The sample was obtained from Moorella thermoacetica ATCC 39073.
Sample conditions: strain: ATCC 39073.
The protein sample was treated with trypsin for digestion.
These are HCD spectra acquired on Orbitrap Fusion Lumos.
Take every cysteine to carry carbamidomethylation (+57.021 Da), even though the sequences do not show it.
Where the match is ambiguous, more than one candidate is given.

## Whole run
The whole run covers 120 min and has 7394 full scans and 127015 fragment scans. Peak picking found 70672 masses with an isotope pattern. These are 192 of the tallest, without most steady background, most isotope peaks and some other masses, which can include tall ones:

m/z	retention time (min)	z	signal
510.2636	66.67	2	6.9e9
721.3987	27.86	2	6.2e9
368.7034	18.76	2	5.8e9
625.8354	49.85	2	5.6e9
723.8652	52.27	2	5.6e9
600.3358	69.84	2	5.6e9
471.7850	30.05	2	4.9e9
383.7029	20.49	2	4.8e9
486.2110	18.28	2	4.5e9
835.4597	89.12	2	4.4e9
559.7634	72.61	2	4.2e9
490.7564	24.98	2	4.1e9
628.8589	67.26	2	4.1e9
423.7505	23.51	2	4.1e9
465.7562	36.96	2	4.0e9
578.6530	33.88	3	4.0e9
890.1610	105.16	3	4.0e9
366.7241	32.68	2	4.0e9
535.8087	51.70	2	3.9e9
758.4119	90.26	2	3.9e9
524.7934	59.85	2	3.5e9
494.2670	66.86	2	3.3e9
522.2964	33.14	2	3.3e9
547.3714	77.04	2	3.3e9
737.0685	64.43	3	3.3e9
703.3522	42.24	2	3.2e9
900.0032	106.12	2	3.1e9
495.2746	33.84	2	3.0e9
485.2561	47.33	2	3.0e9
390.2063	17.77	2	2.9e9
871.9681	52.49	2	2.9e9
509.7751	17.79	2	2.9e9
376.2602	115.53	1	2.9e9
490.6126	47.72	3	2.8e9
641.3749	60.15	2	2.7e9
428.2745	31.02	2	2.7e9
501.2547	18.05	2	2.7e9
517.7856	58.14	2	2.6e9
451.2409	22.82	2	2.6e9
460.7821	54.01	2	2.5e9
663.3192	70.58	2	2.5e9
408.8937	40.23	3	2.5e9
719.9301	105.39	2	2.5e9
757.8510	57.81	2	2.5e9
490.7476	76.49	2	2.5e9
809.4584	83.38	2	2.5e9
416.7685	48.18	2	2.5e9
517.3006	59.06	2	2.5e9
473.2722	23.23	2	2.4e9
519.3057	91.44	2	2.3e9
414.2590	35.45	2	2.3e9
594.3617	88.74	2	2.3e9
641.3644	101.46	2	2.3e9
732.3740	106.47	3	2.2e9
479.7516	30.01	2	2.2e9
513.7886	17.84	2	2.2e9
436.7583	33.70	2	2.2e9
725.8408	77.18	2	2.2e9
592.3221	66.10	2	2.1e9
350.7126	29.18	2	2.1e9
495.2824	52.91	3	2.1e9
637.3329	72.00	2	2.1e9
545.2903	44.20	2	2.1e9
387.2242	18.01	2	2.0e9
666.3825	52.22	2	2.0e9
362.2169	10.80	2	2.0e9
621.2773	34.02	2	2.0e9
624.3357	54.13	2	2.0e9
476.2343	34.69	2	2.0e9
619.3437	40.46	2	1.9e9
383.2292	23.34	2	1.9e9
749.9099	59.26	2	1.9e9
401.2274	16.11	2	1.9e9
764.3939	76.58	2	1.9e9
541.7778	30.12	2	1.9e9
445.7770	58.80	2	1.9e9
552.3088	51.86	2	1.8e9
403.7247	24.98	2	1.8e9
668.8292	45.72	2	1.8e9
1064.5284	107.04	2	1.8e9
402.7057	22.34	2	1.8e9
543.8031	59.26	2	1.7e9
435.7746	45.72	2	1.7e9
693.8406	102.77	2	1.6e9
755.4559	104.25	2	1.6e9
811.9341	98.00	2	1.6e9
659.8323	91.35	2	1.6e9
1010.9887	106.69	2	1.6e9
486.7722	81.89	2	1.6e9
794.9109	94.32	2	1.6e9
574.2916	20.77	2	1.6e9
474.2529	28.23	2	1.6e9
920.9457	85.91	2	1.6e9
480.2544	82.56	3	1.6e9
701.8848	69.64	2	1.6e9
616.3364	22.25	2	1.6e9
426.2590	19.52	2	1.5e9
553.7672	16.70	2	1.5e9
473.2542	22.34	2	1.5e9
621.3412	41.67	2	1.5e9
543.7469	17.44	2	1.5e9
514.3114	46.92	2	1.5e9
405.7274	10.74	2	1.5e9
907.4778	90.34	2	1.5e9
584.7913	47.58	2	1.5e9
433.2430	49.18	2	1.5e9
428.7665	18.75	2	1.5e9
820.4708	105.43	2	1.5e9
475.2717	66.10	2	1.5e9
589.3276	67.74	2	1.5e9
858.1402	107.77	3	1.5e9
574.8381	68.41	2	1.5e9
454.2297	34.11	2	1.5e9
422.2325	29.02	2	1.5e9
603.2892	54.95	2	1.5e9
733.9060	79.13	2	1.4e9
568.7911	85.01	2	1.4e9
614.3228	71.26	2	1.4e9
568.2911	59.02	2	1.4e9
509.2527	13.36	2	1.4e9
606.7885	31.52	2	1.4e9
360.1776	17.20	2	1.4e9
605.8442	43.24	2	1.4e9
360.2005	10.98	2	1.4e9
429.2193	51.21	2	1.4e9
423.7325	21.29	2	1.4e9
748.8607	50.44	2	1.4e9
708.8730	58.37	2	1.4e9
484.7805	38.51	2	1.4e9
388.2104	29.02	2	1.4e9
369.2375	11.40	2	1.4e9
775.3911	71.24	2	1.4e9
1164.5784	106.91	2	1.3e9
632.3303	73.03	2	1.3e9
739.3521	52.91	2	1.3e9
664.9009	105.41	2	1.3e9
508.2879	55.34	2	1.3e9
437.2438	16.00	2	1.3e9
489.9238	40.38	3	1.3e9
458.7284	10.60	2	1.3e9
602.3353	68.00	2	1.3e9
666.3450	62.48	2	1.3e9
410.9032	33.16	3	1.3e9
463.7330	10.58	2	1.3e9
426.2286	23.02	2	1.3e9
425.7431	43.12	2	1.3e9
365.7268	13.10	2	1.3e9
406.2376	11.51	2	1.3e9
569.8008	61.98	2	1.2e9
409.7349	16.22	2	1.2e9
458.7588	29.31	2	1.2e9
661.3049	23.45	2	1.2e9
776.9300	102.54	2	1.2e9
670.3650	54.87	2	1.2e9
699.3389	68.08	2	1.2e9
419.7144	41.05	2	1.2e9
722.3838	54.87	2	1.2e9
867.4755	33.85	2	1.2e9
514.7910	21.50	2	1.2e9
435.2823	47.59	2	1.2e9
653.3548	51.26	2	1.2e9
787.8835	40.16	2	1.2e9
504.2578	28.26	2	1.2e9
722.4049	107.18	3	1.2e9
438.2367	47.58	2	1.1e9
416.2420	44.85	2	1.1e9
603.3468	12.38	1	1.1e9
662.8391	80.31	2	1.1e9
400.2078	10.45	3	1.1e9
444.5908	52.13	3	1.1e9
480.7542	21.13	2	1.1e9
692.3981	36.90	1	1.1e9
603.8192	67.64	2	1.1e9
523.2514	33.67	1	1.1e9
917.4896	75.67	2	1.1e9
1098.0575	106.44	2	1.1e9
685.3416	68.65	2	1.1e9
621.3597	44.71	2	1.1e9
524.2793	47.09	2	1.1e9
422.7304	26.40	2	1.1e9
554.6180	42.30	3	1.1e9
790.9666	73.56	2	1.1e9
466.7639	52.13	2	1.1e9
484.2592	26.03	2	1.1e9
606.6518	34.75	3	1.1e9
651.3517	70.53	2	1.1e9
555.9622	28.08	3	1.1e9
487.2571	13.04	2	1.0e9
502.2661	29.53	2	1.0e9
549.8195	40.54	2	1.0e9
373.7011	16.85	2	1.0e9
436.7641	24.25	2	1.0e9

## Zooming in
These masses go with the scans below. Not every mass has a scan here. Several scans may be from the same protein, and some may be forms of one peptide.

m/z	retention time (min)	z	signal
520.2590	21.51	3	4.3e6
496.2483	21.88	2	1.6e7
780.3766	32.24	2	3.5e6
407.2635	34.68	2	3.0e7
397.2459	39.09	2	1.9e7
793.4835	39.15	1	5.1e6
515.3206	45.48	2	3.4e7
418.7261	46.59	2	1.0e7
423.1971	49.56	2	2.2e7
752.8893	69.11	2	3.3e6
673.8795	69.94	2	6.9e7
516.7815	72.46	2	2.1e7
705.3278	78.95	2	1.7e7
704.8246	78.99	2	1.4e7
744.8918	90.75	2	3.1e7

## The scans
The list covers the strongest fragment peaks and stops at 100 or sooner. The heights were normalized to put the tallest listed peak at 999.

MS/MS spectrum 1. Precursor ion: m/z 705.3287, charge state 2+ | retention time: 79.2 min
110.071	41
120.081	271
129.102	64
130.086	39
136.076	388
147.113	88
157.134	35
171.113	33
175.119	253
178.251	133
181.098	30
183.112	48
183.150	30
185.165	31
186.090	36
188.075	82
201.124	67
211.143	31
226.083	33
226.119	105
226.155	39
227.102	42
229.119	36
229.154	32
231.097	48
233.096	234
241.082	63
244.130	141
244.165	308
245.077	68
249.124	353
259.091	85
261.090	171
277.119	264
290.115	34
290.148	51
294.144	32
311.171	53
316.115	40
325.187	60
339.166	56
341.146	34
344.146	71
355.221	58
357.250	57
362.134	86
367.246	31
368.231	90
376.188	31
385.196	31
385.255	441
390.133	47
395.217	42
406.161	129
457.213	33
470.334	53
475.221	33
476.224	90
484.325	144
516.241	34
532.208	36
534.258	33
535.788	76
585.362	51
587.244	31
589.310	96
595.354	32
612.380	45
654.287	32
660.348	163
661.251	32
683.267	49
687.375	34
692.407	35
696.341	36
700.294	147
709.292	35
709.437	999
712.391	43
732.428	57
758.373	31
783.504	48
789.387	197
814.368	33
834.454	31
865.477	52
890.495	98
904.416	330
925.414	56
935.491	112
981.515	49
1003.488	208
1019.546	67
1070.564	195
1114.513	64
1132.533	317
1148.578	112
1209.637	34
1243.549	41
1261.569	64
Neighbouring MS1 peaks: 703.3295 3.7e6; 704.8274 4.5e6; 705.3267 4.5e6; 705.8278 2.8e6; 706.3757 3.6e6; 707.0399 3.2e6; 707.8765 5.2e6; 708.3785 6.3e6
Match: FEEVDEALWDR via the M+1 peak
Match confidence: almost certain, 99%
Matched peaks: 175.12 is y1; 290.15 is y2; 476.22 is y3; 589.31 is y4; 660.35 is y5; 789.39 is y6; 904.42 is y7; 1003.49 is y8; 1132.53 is y9; 1261.57 is y10; 277.12 is b2; 406.16 is b3; 1114.51 is y9-H2O; 1243.55 is y10-H2O; 249.12 is a2; 316.12 is int. DEA; 344.15 is int. EVD; 120.08 is immonium F

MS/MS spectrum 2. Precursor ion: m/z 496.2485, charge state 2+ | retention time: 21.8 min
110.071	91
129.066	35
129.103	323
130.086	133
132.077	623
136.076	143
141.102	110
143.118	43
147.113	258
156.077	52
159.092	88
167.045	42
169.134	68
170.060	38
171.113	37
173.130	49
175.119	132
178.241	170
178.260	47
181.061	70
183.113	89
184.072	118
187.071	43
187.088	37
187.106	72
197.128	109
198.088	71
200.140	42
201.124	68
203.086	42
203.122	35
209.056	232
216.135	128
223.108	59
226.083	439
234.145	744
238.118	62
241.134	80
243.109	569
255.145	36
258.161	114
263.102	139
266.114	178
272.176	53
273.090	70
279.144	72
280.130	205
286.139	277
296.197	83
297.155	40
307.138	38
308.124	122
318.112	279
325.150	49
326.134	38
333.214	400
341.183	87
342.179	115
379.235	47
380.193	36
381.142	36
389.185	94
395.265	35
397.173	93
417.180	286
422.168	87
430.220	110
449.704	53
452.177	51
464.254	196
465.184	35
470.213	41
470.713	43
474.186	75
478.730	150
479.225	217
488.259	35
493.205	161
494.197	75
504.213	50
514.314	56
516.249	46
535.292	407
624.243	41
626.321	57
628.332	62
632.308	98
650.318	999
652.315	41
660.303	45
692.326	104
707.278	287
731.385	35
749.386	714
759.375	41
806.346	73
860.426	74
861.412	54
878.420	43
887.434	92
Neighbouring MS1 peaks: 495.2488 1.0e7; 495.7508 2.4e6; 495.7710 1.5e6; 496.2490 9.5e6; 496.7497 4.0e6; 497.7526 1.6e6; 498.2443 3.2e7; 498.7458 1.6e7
Match: NQVDAMVSK
Match confidence: almost certain, 99%
Matched peaks: 147.11 is y1; 234.15 is y2; 333.21 is y3; 464.25 is y4; 535.29 is y5; 650.32 is y6; 749.39 is y7; 243.11 is b2; 342.18 is b3; 129.10 is y1-H2O; 130.09 is y1-NH3; 216.14 is y2-H2O; 632.31 is y6-H2O; 860.43 is y8-NH3; 430.22 is y8-H2O++; 226.08 is b2-NH3; 325.15 is b3-NH3; 187.07 is int. DA; 187.11 is int. VS; 203.09 is int. AM; 286.14 is int. VDA; 318.11 is int. DAM; 389.19 is int. AMVS; 417.18 is int. VDAM

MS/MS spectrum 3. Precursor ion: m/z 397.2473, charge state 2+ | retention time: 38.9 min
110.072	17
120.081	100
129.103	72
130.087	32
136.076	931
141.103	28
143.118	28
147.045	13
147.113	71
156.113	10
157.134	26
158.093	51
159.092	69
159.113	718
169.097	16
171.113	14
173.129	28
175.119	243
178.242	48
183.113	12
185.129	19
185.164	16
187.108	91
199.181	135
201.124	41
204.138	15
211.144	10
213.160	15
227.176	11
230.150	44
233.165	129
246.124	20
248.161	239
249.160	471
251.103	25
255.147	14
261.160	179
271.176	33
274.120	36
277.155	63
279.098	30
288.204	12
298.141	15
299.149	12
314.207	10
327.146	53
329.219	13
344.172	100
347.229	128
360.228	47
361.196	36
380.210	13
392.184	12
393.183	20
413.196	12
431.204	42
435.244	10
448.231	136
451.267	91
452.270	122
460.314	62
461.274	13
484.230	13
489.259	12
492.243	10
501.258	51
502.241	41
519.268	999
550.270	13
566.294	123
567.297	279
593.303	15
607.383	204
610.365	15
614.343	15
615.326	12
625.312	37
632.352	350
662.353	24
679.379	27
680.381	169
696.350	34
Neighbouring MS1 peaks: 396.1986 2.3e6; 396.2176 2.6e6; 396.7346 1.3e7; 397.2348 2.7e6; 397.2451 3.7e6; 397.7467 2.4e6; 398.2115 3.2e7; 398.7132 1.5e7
Match: SVFLVTK
Match confidence: highly likely, 90%
Matched peaks: 147.11 is y1; 248.16 is y2; 347.23 is y3; 460.31 is y4; 607.38 is y5; 187.11 is b2; 129.10 is y1-H2O; 130.09 is y1-NH3; 230.15 is y2-H2O; 329.22 is y3-H2O; 169.10 is b2-H2O; 159.11 is a2; 314.21 is int. LVT; 360.23 is int. VFL; 461.27 is int. FLVT; 120.08 is immonium F

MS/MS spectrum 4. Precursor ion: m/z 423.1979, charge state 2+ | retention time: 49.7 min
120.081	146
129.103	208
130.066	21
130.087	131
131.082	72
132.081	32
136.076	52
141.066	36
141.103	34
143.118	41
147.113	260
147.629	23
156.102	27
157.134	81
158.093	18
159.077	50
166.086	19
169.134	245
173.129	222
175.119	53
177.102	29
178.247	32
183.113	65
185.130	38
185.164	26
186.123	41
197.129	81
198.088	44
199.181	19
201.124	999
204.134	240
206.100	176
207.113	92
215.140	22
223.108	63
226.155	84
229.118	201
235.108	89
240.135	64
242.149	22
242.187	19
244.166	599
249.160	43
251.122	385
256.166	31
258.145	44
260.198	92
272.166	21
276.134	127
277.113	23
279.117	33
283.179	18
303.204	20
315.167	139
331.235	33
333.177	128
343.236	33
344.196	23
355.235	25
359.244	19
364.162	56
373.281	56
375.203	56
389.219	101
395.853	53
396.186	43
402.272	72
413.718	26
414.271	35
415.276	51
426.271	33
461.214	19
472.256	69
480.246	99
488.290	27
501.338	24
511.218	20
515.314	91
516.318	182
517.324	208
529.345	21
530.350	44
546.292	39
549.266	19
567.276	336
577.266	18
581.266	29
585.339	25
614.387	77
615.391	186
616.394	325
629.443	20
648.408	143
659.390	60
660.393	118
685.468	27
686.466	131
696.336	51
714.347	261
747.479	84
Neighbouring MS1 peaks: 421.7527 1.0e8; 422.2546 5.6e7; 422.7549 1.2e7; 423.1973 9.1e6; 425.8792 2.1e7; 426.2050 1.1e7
Match: MFSFEGK
Match confidence: almost certain, 99%
Matched peaks: 147.11 is y1; 204.13 is y2; 333.18 is y3; 480.25 is y4; 567.28 is y5; 714.35 is y6; 279.12 is b2; 129.10 is y1-H2O; 130.09 is y1-NH3; 186.12 is y2-H2O; 315.17 is y3-H2O; 549.27 is y5-H2O; 696.34 is y6-H2O; 251.12 is a2; 511.22 is int. FSFE; 120.08 is immonium F

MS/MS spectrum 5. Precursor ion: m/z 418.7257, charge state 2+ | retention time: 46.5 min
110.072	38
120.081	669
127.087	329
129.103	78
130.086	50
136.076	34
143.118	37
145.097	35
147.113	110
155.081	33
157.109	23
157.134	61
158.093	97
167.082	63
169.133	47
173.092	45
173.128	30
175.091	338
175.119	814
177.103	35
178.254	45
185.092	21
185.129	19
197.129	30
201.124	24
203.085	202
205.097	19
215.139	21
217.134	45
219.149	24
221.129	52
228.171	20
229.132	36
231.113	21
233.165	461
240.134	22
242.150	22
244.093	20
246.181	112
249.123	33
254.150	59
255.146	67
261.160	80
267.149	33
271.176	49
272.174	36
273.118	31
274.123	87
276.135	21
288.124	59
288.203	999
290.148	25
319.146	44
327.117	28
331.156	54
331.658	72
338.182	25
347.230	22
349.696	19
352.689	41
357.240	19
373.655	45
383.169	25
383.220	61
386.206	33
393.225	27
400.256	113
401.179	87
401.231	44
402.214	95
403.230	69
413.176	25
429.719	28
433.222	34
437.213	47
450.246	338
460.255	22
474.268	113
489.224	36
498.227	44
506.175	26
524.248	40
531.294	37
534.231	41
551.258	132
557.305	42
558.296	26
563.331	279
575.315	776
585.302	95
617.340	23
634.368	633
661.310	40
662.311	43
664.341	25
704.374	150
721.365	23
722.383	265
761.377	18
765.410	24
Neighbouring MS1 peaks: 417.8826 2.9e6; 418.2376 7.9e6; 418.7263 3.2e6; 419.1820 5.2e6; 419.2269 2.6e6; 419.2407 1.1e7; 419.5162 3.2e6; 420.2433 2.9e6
Match: AMALGFAR
Match confidence: almost certain, 99%
Matched peaks: 175.12 is y1; 393.23 is y3; 450.25 is y4; 563.33 is y5; 634.37 is y6; 765.41 is y7; 203.09 is b2; 274.12 is b3; 157.11 is y1-H2O; 158.09 is y1-NH3; 229.13 is y2-NH3; 433.22 is y4-NH3; 617.34 is y6-NH3; 175.09 is a2; 242.15 is int. ALG; 276.14 is int. GFA; 120.08 is immonium F
Probable second peptide in the scan: LFTADLR, 2+, precursor 418.24. Ions: 261.16 is b2; 288.20 is y2; 403.23 is y3; 474.27 is y4; 575.32 is y5; 722.38 is y6

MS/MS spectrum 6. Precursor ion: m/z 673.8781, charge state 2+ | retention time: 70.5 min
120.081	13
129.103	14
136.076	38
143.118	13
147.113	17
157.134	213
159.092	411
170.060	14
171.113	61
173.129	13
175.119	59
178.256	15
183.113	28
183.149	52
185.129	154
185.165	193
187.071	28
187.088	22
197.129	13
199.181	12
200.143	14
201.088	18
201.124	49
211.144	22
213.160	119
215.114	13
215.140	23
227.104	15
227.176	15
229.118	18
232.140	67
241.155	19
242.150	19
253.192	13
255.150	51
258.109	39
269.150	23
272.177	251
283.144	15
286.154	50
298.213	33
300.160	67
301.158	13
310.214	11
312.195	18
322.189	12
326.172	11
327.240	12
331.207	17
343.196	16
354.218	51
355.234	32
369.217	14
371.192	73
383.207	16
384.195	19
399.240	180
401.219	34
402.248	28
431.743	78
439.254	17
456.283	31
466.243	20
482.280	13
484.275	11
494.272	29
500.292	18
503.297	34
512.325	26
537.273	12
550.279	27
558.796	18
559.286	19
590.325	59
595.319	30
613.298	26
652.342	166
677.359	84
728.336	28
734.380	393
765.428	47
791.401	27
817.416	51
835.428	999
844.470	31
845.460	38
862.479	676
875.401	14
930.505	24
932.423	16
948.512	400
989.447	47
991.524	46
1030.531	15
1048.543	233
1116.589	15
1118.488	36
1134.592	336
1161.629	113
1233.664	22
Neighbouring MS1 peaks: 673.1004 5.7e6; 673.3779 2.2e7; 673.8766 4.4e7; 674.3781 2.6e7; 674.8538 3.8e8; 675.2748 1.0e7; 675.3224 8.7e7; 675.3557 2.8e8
Match: IVWITGSSTGIGR
Match confidence: almost certain, 99%
Matched peaks: 175.12 is y1; 232.14 is y2; 402.25 is y4; 503.30 is y5; 590.33 is y6; 677.36 is y7; 734.38 is y8; 835.43 is y9; 948.51 is y10; 1134.59 is y11; 1233.66 is y12; 213.16 is b2; 399.24 is b3; 512.33 is b4; 215.11 is y2-NH3; 817.42 is y9-H2O; 930.51 is y10-H2O; 466.24 is y10-NH3++; 1116.59 is y11-H2O; 558.80 is y11-H2O++; 559.29 is y11-NH3++; 185.17 is a2; 143.12 is int. GI-CO; 171.11 is int. GI; 197.13 is int. IT-H2O; 215.14 is int. IT; 286.15 is int. VW; 383.21 is int. WIT-H2O; 401.22 is int. WIT; 159.09 is immonium W
Probable second peptide in the scan: AILGEPIGTYVGR, 2+, precursor 673.38. Ions: 185.13 is b2; 298.21 is b3; 331.21 is y3; 355.23 is b4; 484.28 is b5; 494.27 is y4; 595.32 is y5; 652.34 is y6; 765.43 is y7; 862.48 is y8; 991.52 is y9; 1048.54 is y10; 1161.63 is y11

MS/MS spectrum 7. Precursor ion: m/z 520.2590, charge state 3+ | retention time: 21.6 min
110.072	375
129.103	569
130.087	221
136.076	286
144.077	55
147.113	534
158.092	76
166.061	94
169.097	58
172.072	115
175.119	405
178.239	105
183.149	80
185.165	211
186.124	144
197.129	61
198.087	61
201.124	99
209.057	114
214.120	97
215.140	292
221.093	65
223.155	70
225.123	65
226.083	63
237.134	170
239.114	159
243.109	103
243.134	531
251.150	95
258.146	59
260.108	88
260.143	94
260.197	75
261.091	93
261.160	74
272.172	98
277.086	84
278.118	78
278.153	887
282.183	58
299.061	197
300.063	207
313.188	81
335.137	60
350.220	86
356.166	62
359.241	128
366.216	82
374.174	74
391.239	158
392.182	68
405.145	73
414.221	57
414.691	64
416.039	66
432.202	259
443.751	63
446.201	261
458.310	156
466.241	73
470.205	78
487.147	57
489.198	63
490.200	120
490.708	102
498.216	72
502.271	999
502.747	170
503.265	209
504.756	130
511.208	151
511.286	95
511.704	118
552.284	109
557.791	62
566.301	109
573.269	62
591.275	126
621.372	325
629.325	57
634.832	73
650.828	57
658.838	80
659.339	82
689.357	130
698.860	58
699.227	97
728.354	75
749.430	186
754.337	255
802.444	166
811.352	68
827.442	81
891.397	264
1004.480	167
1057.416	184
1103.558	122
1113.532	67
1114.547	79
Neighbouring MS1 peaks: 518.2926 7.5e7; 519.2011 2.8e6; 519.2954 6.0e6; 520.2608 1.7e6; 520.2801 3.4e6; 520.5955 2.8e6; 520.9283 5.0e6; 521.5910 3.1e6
Match: NGANVVIHYNNSEK
Match confidence: almost certain, 99%
Matched peaks: 147.11 is y1; 591.28 is y5; 754.34 is y6; 891.40 is y7; 446.20 is y7++; 1004.48 is y8; 502.75 is y8++; 1103.56 is y9; 552.28 is y9++; 658.84 is y11++; 172.07 is b2; 243.11 is b3; 129.10 is y1-H2O; 130.09 is y1-NH3; 258.15 is y2-H2O; 573.27 is y5-H2O; 226.08 is b3-NH3; 144.08 is a2; 313.19 is int. NVV; 350.22 is int. VIH; 110.07 is immonium H; 136.08 is immonium Y; 659.34 is y11++ isotope
Probable second peptide in the scan: YGAHGTSHQYVALR, 3+, precursor 520.59. Ions: 175.12 is y1; 221.09 is b2; 359.24 is y3; 458.31 is y4; 621.37 is y5; 749.43 is y6; 811.35 is b8

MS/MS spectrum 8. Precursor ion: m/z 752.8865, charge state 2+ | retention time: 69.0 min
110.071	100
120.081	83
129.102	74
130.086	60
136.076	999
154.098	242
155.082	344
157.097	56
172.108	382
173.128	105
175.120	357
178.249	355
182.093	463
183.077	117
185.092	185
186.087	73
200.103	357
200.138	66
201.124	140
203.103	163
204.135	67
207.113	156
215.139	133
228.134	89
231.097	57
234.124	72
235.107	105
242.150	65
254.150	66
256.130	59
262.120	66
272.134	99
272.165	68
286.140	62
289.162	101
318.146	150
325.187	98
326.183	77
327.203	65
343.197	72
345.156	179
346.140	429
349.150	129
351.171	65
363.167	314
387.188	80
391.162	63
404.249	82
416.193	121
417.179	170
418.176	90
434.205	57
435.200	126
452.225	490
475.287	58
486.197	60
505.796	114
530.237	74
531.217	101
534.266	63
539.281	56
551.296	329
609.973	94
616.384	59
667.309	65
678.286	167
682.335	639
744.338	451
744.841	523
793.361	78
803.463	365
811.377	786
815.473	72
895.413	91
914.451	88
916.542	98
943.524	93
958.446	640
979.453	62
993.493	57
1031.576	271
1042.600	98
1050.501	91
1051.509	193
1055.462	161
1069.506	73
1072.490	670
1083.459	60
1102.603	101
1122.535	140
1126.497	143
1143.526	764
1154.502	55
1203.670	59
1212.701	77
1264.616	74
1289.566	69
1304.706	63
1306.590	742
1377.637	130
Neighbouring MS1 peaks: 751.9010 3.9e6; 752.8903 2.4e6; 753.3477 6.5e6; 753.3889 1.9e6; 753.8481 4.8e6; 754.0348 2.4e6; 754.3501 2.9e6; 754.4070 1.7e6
Match: AALSLAQEIEQM[Oxidation]GK
Match confidence: about even, 60%
Matched peaks: 204.14 is y2; 351.17 is y3; 343.20 is b4; 129.10 is y1-H2O; 130.09 is y1-NH3; 325.19 is b4-H2O
Probable second peptide in the scan: QAYANFEMVYNR, 2+, precursor 753.35. Ions: 175.12 is y1; 200.10 is b2; 289.16 is y2; 363.17 is b3; 434.21 is b4; 452.23 is y3; 551.30 is y4; 682.34 is y5; 811.38 is y6; 958.45 is y7; 1072.49 is y8; 1143.53 is y9; 1306.59 is y10

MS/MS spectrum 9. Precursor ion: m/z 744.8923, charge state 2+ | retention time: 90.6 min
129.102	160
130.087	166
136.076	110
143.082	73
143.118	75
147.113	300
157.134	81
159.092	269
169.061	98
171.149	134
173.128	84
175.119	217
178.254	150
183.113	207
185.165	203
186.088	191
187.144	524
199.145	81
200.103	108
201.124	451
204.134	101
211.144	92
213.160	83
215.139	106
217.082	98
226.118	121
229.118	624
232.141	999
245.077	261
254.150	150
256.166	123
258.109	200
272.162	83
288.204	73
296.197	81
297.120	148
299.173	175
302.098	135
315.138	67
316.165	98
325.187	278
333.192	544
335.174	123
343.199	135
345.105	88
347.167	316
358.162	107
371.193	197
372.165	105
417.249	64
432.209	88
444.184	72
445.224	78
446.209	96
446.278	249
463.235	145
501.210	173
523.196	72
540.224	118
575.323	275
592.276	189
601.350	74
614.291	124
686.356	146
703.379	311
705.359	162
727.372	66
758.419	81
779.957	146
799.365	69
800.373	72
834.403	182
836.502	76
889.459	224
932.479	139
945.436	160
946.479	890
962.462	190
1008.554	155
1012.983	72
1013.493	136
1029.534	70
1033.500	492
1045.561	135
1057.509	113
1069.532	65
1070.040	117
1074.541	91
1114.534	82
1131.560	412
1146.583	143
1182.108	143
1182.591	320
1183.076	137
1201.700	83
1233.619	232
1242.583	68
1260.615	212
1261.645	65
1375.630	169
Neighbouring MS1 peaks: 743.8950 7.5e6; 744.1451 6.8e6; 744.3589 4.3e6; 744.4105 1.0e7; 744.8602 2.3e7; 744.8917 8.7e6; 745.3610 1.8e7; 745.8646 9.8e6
Match: AALSLAQEIEQMGK
Match confidence: almost certain, 99%
Matched peaks: 147.11 is y1; 204.13 is y2; 335.17 is y3; 463.24 is y4; 592.28 is y5; 705.36 is y6; 834.40 is y7; 962.46 is y8; 1033.50 is y9; 1146.58 is y10; 1233.62 is y11; 143.08 is b2; 256.17 is b3; 343.20 is b4; 129.10 is y1-H2O; 130.09 is y1-NH3; 445.22 is y4-H2O; 446.21 is y4-NH3; 945.44 is y8-NH3; 325.19 is b4-H2O
Probable second peptide in the scan: LDEGQGWQELWK, 2+, precursor 744.86. Ions: 229.12 is b2; 333.19 is y2; 358.16 is b3; 446.28 is y3; 575.32 is y4; 703.38 is y5; 889.46 is y6; 946.48 is y7; 1074.54 is y8; 1131.56 is y9; 1375.63 is y11

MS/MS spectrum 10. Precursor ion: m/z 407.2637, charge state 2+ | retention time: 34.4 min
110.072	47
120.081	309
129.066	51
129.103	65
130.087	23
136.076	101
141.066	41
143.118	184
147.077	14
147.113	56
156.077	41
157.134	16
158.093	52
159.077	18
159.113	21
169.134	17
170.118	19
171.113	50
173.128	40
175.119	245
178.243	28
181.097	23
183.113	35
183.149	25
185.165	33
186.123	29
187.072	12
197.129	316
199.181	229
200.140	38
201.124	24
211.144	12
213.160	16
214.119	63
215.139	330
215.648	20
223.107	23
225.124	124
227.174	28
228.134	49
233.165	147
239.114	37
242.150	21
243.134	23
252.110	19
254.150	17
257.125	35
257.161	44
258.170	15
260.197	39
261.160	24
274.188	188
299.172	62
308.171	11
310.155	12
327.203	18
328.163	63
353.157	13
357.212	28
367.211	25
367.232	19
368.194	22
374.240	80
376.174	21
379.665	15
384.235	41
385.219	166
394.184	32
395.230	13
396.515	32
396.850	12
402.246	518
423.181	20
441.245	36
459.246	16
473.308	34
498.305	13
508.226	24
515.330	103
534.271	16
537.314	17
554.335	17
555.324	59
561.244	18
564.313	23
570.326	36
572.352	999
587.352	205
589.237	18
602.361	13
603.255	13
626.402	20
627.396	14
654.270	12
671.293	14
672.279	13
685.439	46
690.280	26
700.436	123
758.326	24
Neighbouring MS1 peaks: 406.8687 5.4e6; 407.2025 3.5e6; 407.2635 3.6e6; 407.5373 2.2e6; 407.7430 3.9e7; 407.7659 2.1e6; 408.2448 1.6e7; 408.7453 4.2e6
Match: IINVNLK
Match confidence: highly likely, 90%
Matched peaks: 147.11 is y1; 260.20 is y2; 374.24 is y3; 473.31 is y4; 587.35 is y5; 700.44 is y6; 227.17 is b2; 554.34 is b5; 129.10 is y1-H2O; 130.09 is y1-NH3; 357.21 is y3-NH3; 570.33 is y5-NH3; 199.18 is a2

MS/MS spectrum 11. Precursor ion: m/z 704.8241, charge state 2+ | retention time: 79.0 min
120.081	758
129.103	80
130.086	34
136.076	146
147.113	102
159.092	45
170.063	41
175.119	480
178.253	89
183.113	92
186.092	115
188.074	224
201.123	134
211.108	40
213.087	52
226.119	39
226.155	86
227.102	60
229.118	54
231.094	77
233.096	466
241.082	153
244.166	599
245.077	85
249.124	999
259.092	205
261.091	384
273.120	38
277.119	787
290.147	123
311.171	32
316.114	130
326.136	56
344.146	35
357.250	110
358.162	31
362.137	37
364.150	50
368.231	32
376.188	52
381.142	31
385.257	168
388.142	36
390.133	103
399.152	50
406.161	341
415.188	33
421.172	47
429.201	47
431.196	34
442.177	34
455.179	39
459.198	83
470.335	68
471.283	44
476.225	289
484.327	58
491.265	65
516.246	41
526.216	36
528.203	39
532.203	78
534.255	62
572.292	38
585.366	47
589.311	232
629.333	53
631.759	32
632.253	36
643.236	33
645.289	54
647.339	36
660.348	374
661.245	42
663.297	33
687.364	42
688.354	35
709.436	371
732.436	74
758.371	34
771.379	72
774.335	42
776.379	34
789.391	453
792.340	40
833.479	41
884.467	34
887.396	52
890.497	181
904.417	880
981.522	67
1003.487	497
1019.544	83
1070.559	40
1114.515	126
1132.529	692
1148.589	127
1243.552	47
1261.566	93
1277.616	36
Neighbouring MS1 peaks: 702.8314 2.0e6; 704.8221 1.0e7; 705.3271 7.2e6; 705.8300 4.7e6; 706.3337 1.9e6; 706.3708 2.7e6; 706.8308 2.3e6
Match: FEEVDEALWDR
Match confidence: almost certain, 99%
Matched peaks: 175.12 is y1; 290.15 is y2; 476.23 is y3; 589.31 is y4; 660.35 is y5; 789.39 is y6; 904.42 is y7; 1003.49 is y8; 1132.53 is y9; 1261.57 is y10; 277.12 is b2; 406.16 is b3; 273.12 is y2-NH3; 459.20 is y3-NH3; 771.38 is y6-H2O; 887.40 is y7-NH3; 1114.52 is y9-H2O; 1243.55 is y10-H2O; 249.12 is a2; 201.12 is int. EV-CO; 211.11 is int. EV-H2O; 229.12 is int. EV; 241.08 is int. EE-H2O; 245.08 is int. DE; 259.09 is int. EE; 316.11 is int. DEA; 326.14 is int. EVD-H2O; 344.15 is int. EVD; 358.16 is int. EEV; 429.20 is int. DEAL; 120.08 is immonium F; 159.09 is immonium W
Probable second peptide in the scan: MEEEGTFDLLPK, 2+, precursor 704.83. Ions: 147.11 is y1; 244.17 is y2; 261.09 is b2; 357.25 is y3; 390.13 is b3; 470.34 is y4; 585.37 is y5; 833.48 is y7; 890.50 is y8; 1019.54 is y9; 1148.59 is y10

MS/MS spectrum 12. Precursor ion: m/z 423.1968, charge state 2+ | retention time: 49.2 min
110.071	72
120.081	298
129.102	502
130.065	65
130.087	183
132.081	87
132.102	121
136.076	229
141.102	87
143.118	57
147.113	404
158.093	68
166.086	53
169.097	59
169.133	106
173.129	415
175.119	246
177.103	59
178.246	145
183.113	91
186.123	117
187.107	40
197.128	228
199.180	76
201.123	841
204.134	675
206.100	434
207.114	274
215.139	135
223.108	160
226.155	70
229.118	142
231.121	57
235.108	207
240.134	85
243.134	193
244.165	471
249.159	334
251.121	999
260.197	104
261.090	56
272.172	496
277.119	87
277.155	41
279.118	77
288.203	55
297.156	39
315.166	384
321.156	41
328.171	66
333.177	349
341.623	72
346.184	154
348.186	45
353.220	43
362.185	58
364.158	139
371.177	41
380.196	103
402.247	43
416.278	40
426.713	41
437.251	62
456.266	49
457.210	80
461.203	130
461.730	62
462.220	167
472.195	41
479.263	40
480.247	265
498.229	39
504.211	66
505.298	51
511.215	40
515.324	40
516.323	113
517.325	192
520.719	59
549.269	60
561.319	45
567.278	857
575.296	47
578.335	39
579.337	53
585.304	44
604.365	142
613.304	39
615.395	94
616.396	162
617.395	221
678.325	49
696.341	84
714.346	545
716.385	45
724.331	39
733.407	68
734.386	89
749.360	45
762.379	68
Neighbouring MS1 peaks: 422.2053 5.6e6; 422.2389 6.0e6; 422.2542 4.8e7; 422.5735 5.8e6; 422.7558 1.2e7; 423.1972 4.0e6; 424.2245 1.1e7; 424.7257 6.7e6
The same precursor as scan 4 and at about the same time. Shared peaks include scan 4's b2, y1, y2, y3, y4, y5 and y6.
Match: MFSFEGK
Match confidence: almost certain, 99%
Matched peaks: 147.11 is y1; 204.13 is y2; 333.18 is y3; 480.25 is y4; 567.28 is y5; 714.35 is y6; 279.12 is b2; 129.10 is y1-H2O; 130.09 is y1-NH3; 186.12 is y2-H2O; 187.11 is y2-NH3; 315.17 is y3-H2O; 549.27 is y5-H2O; 696.34 is y6-H2O; 251.12 is a2; 511.22 is int. FSFE; 120.08 is immonium F

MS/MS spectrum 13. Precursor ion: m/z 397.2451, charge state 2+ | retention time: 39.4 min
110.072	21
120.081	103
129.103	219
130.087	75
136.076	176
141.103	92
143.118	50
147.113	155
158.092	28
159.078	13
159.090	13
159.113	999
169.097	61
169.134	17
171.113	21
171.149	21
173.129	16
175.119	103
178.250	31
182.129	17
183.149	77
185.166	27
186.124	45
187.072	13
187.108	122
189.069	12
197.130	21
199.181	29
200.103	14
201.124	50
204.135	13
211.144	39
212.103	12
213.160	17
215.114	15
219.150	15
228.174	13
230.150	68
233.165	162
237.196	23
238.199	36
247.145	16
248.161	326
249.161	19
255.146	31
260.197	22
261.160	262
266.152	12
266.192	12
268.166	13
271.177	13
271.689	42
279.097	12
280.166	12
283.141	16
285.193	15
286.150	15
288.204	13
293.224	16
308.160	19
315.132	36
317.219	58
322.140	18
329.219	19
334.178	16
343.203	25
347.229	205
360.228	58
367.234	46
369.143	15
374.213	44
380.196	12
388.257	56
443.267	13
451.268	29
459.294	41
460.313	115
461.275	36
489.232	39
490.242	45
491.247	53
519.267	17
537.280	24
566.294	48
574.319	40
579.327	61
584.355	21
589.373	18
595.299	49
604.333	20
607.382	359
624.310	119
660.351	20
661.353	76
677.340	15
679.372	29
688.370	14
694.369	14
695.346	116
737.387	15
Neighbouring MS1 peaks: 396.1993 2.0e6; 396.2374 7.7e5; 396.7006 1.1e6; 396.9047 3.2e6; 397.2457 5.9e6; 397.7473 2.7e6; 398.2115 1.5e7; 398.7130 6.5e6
The same precursor as scan 3 and at about the same time. Shared peaks include scan 3's b2, y1, y2, y3, y4 and y5.
Match: SVFLVTK
Match confidence: almost certain, 99%
Matched peaks: 147.11 is y1; 248.16 is y2; 347.23 is y3; 460.31 is y4; 607.38 is y5; 187.11 is b2; 334.18 is b3; 129.10 is y1-H2O; 130.09 is y1-NH3; 230.15 is y2-H2O; 329.22 is y3-H2O; 589.37 is y5-H2O; 169.10 is b2-H2O; 159.11 is a2; 173.13 is int. VT-CO; 185.17 is int. LV-CO; 201.12 is int. VT; 213.16 is int. LV; 219.15 is int. VF-CO; 233.17 is int. FL-CO; 247.15 is int. VF; 261.16 is int. FL; 360.23 is int. VFL; 459.29 is int. VFLV; 461.28 is int. FLVT; 120.08 is immonium F

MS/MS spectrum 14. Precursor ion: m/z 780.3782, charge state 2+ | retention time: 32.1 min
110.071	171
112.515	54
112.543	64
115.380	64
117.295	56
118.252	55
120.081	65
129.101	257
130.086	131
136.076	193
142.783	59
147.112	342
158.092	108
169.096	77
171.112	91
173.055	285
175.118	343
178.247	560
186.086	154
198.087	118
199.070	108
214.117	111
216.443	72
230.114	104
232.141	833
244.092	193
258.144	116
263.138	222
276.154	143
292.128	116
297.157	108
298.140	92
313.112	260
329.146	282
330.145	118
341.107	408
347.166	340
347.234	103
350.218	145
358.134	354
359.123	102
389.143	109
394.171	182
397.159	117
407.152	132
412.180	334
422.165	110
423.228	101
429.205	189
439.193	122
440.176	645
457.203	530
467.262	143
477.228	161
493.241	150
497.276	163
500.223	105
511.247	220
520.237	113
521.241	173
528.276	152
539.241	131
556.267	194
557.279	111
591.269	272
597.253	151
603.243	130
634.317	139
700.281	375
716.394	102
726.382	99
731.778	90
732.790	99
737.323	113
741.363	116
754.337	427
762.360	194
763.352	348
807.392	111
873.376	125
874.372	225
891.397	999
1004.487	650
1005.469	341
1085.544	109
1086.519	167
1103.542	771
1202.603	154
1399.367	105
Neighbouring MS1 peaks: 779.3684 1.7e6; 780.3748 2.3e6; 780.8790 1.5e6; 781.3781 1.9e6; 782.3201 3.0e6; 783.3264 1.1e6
Relative to scan 7, the neutral mass is about 0.99 Da heavier. Recurring here: that scan's y1, y5, y6, y7 and y9. Moved by the same mass: scan 7's b2 to 173.06, b3 to 244.09.
Match: N[Deamidated]GANVVIHYNNSEK
Match confidence: highly likely, 95%
Matched peaks: 147.11 is y1; 276.15 is y2; 477.23 is y4; 591.27 is y5; 754.34 is y6; 891.40 is y7; 1103.54 is y9; 1202.60 is y10; 173.06 is b2; 244.09 is b3; 358.13 is b4; 457.20 is b5; 556.27 is b6; 129.10 is y1-H2O; 130.09 is y1-NH3; 258.14 is y2-H2O; 873.38 is y7-H2O; 874.37 is y7-NH3; 1085.54 is y9-H2O; 1086.52 is y9-NH3; 341.11 is b4-NH3; 439.19 is b5-H2O; 440.18 is b5-NH3; 539.24 is b6-NH3; 429.21 is a5; 528.28 is a6; 158.09 is int. AN-CO; 186.09 is int. AN; 214.12 is int. NV; 350.22 is int. VIH; 110.07 is immonium H; 136.08 is immonium Y

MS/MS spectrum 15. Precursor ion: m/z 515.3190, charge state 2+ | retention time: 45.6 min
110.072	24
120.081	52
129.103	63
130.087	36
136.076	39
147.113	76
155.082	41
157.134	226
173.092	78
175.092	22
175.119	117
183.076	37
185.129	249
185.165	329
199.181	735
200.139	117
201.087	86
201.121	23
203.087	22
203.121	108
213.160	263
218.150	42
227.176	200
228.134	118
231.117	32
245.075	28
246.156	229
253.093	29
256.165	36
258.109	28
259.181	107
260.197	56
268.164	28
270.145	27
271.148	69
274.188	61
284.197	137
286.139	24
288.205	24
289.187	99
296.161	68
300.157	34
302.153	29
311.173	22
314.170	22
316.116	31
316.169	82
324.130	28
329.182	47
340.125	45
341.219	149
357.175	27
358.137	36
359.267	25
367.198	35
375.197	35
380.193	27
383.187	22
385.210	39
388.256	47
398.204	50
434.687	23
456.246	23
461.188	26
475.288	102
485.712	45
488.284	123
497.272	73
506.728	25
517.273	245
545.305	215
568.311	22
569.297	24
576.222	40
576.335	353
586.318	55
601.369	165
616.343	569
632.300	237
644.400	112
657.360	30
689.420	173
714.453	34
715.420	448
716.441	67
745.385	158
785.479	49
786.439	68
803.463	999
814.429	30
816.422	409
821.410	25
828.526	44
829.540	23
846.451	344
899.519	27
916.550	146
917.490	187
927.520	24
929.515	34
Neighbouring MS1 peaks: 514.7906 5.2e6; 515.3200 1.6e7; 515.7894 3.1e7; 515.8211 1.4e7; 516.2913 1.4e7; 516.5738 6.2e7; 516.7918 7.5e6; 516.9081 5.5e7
Match: IINITSVAAK
Match confidence: almost certain, 99%
Matched peaks: 147.11 is y1; 218.15 is y2; 289.19 is y3; 388.26 is y4; 475.29 is y5; 576.34 is y6; 689.42 is y7; 803.46 is y8; 916.55 is y9; 227.18 is b2; 341.22 is b3; 129.10 is y1-H2O; 130.09 is y1-NH3; 200.14 is y2-H2O; 201.12 is y2-NH3; 786.44 is y8-NH3; 899.52 is y9-NH3; 199.18 is a2; 311.17 is int. NIT-H2O; 329.18 is int. NIT
Probable second peptide in the scan: IAMVAGELAR, 2+, precursor 515.79. Ions: 175.12 is y1; 185.13 is b2; 246.16 is y2; 316.17 is b3; 488.28 is y4; 545.31 is y5; 616.34 is y6; 846.45 is y8; 917.49 is y9

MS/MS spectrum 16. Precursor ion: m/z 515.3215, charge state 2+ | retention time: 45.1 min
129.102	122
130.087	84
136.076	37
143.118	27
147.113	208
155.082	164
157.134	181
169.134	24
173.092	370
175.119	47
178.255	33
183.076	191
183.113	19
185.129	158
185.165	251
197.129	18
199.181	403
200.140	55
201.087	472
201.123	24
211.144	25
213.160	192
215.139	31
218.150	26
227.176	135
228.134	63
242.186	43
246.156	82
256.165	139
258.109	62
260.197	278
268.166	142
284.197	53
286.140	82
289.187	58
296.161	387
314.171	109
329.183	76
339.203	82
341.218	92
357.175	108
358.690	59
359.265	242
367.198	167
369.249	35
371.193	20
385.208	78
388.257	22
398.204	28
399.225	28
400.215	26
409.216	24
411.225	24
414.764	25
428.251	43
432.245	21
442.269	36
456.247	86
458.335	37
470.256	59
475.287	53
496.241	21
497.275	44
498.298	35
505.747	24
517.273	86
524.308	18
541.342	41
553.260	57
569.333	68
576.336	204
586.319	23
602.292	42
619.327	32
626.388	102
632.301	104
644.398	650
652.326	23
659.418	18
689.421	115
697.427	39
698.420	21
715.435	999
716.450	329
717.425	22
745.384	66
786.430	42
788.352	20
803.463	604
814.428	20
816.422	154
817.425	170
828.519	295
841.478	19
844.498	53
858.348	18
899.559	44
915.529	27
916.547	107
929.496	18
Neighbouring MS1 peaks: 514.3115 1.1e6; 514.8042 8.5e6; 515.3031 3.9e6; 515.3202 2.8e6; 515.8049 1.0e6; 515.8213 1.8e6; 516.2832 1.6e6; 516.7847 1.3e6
The same precursor as scan 15 and at about the same time. Shared peaks include scan 15's y2, y3, y4, y5, y6, y7, y8 and y9.
Match: IINITSVAAK
Match confidence: almost certain, 99%
Matched peaks: 147.11 is y1; 218.15 is y2; 289.19 is y3; 388.26 is y4; 475.29 is y5; 576.34 is y6; 689.42 is y7; 803.46 is y8; 916.55 is y9; 227.18 is b2; 341.22 is b3; 129.10 is y1-H2O; 130.09 is y1-NH3; 200.14 is y2-H2O; 201.12 is y2-NH3; 786.43 is y8-NH3; 199.18 is a2
Probable second peptide in the scan: EALAEGVVLK, 2+, precursor 514.80. Ions: 201.09 is b2; 260.20 is y2; 314.17 is b3; 359.27 is y3; 385.21 is b4; 458.34 is y4; 644.40 is y6; 715.44 is y7; 828.52 is y8; 899.56 is y9

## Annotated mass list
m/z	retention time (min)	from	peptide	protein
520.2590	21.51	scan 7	NGANVVIHYNNSEK	Short-chain dehydrogenase/reductase SDR (Q2RLD2)
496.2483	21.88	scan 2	NQVDAMVSK	Short-chain dehydrogenase/reductase SDR (Q2RLD2)
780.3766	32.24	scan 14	N[Deamidated]GANVVIHYNNSEK	Short-chain dehydrogenase/reductase SDR (Q2RLD2)
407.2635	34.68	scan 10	IINVNLK	Short-chain dehydrogenase/reductase SDR (Q2RLD2)
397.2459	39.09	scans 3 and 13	SVFLVTK	Short-chain dehydrogenase/reductase SDR (Q2RLD2)
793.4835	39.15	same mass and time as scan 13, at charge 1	SVFLVTK	Short-chain dehydrogenase/reductase SDR (Q2RLD2)
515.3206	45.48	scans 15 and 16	IINITSVAAK	Short-chain dehydrogenase/reductase SDR (Q2RLD2)
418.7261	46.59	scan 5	AMALGFAR	Short-chain dehydrogenase/reductase SDR (Q2RLD2)
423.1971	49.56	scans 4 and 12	MFSFEGK	Short-chain dehydrogenase/reductase SDR (Q2RLD2)
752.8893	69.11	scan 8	AALSLAQEIEQM[Oxidation]GK (uncertain)	Short-chain dehydrogenase/reductase SDR (Q2RLD2), if the peptide is right
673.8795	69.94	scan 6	IVWITGSSTGIGR	Short-chain dehydrogenase/reductase SDR (Q2RLD2)
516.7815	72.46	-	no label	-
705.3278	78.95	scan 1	FEEVDEALWDR via the M+1 peak	Short-chain dehydrogenase/reductase SDR (Q2RLD2)
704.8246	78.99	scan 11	FEEVDEALWDR	Short-chain dehydrogenase/reductase SDR (Q2RLD2)
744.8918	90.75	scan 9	AALSLAQEIEQMGK	Short-chain dehydrogenase/reductase SDR (Q2RLD2)

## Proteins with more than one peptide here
- Scans 1, 2, 3, 4, 5, 6, 7, 9, 10, 11, 12, 13, 14, 15 and 16: 10 peptides of Short-chain dehydrogenase/reductase SDR (Moth_0426, Q2RLD2). These scans cover residues 1-56, 69-77, 101-125 and 139-148 of its 253 residues. Scan 8 may belong here too.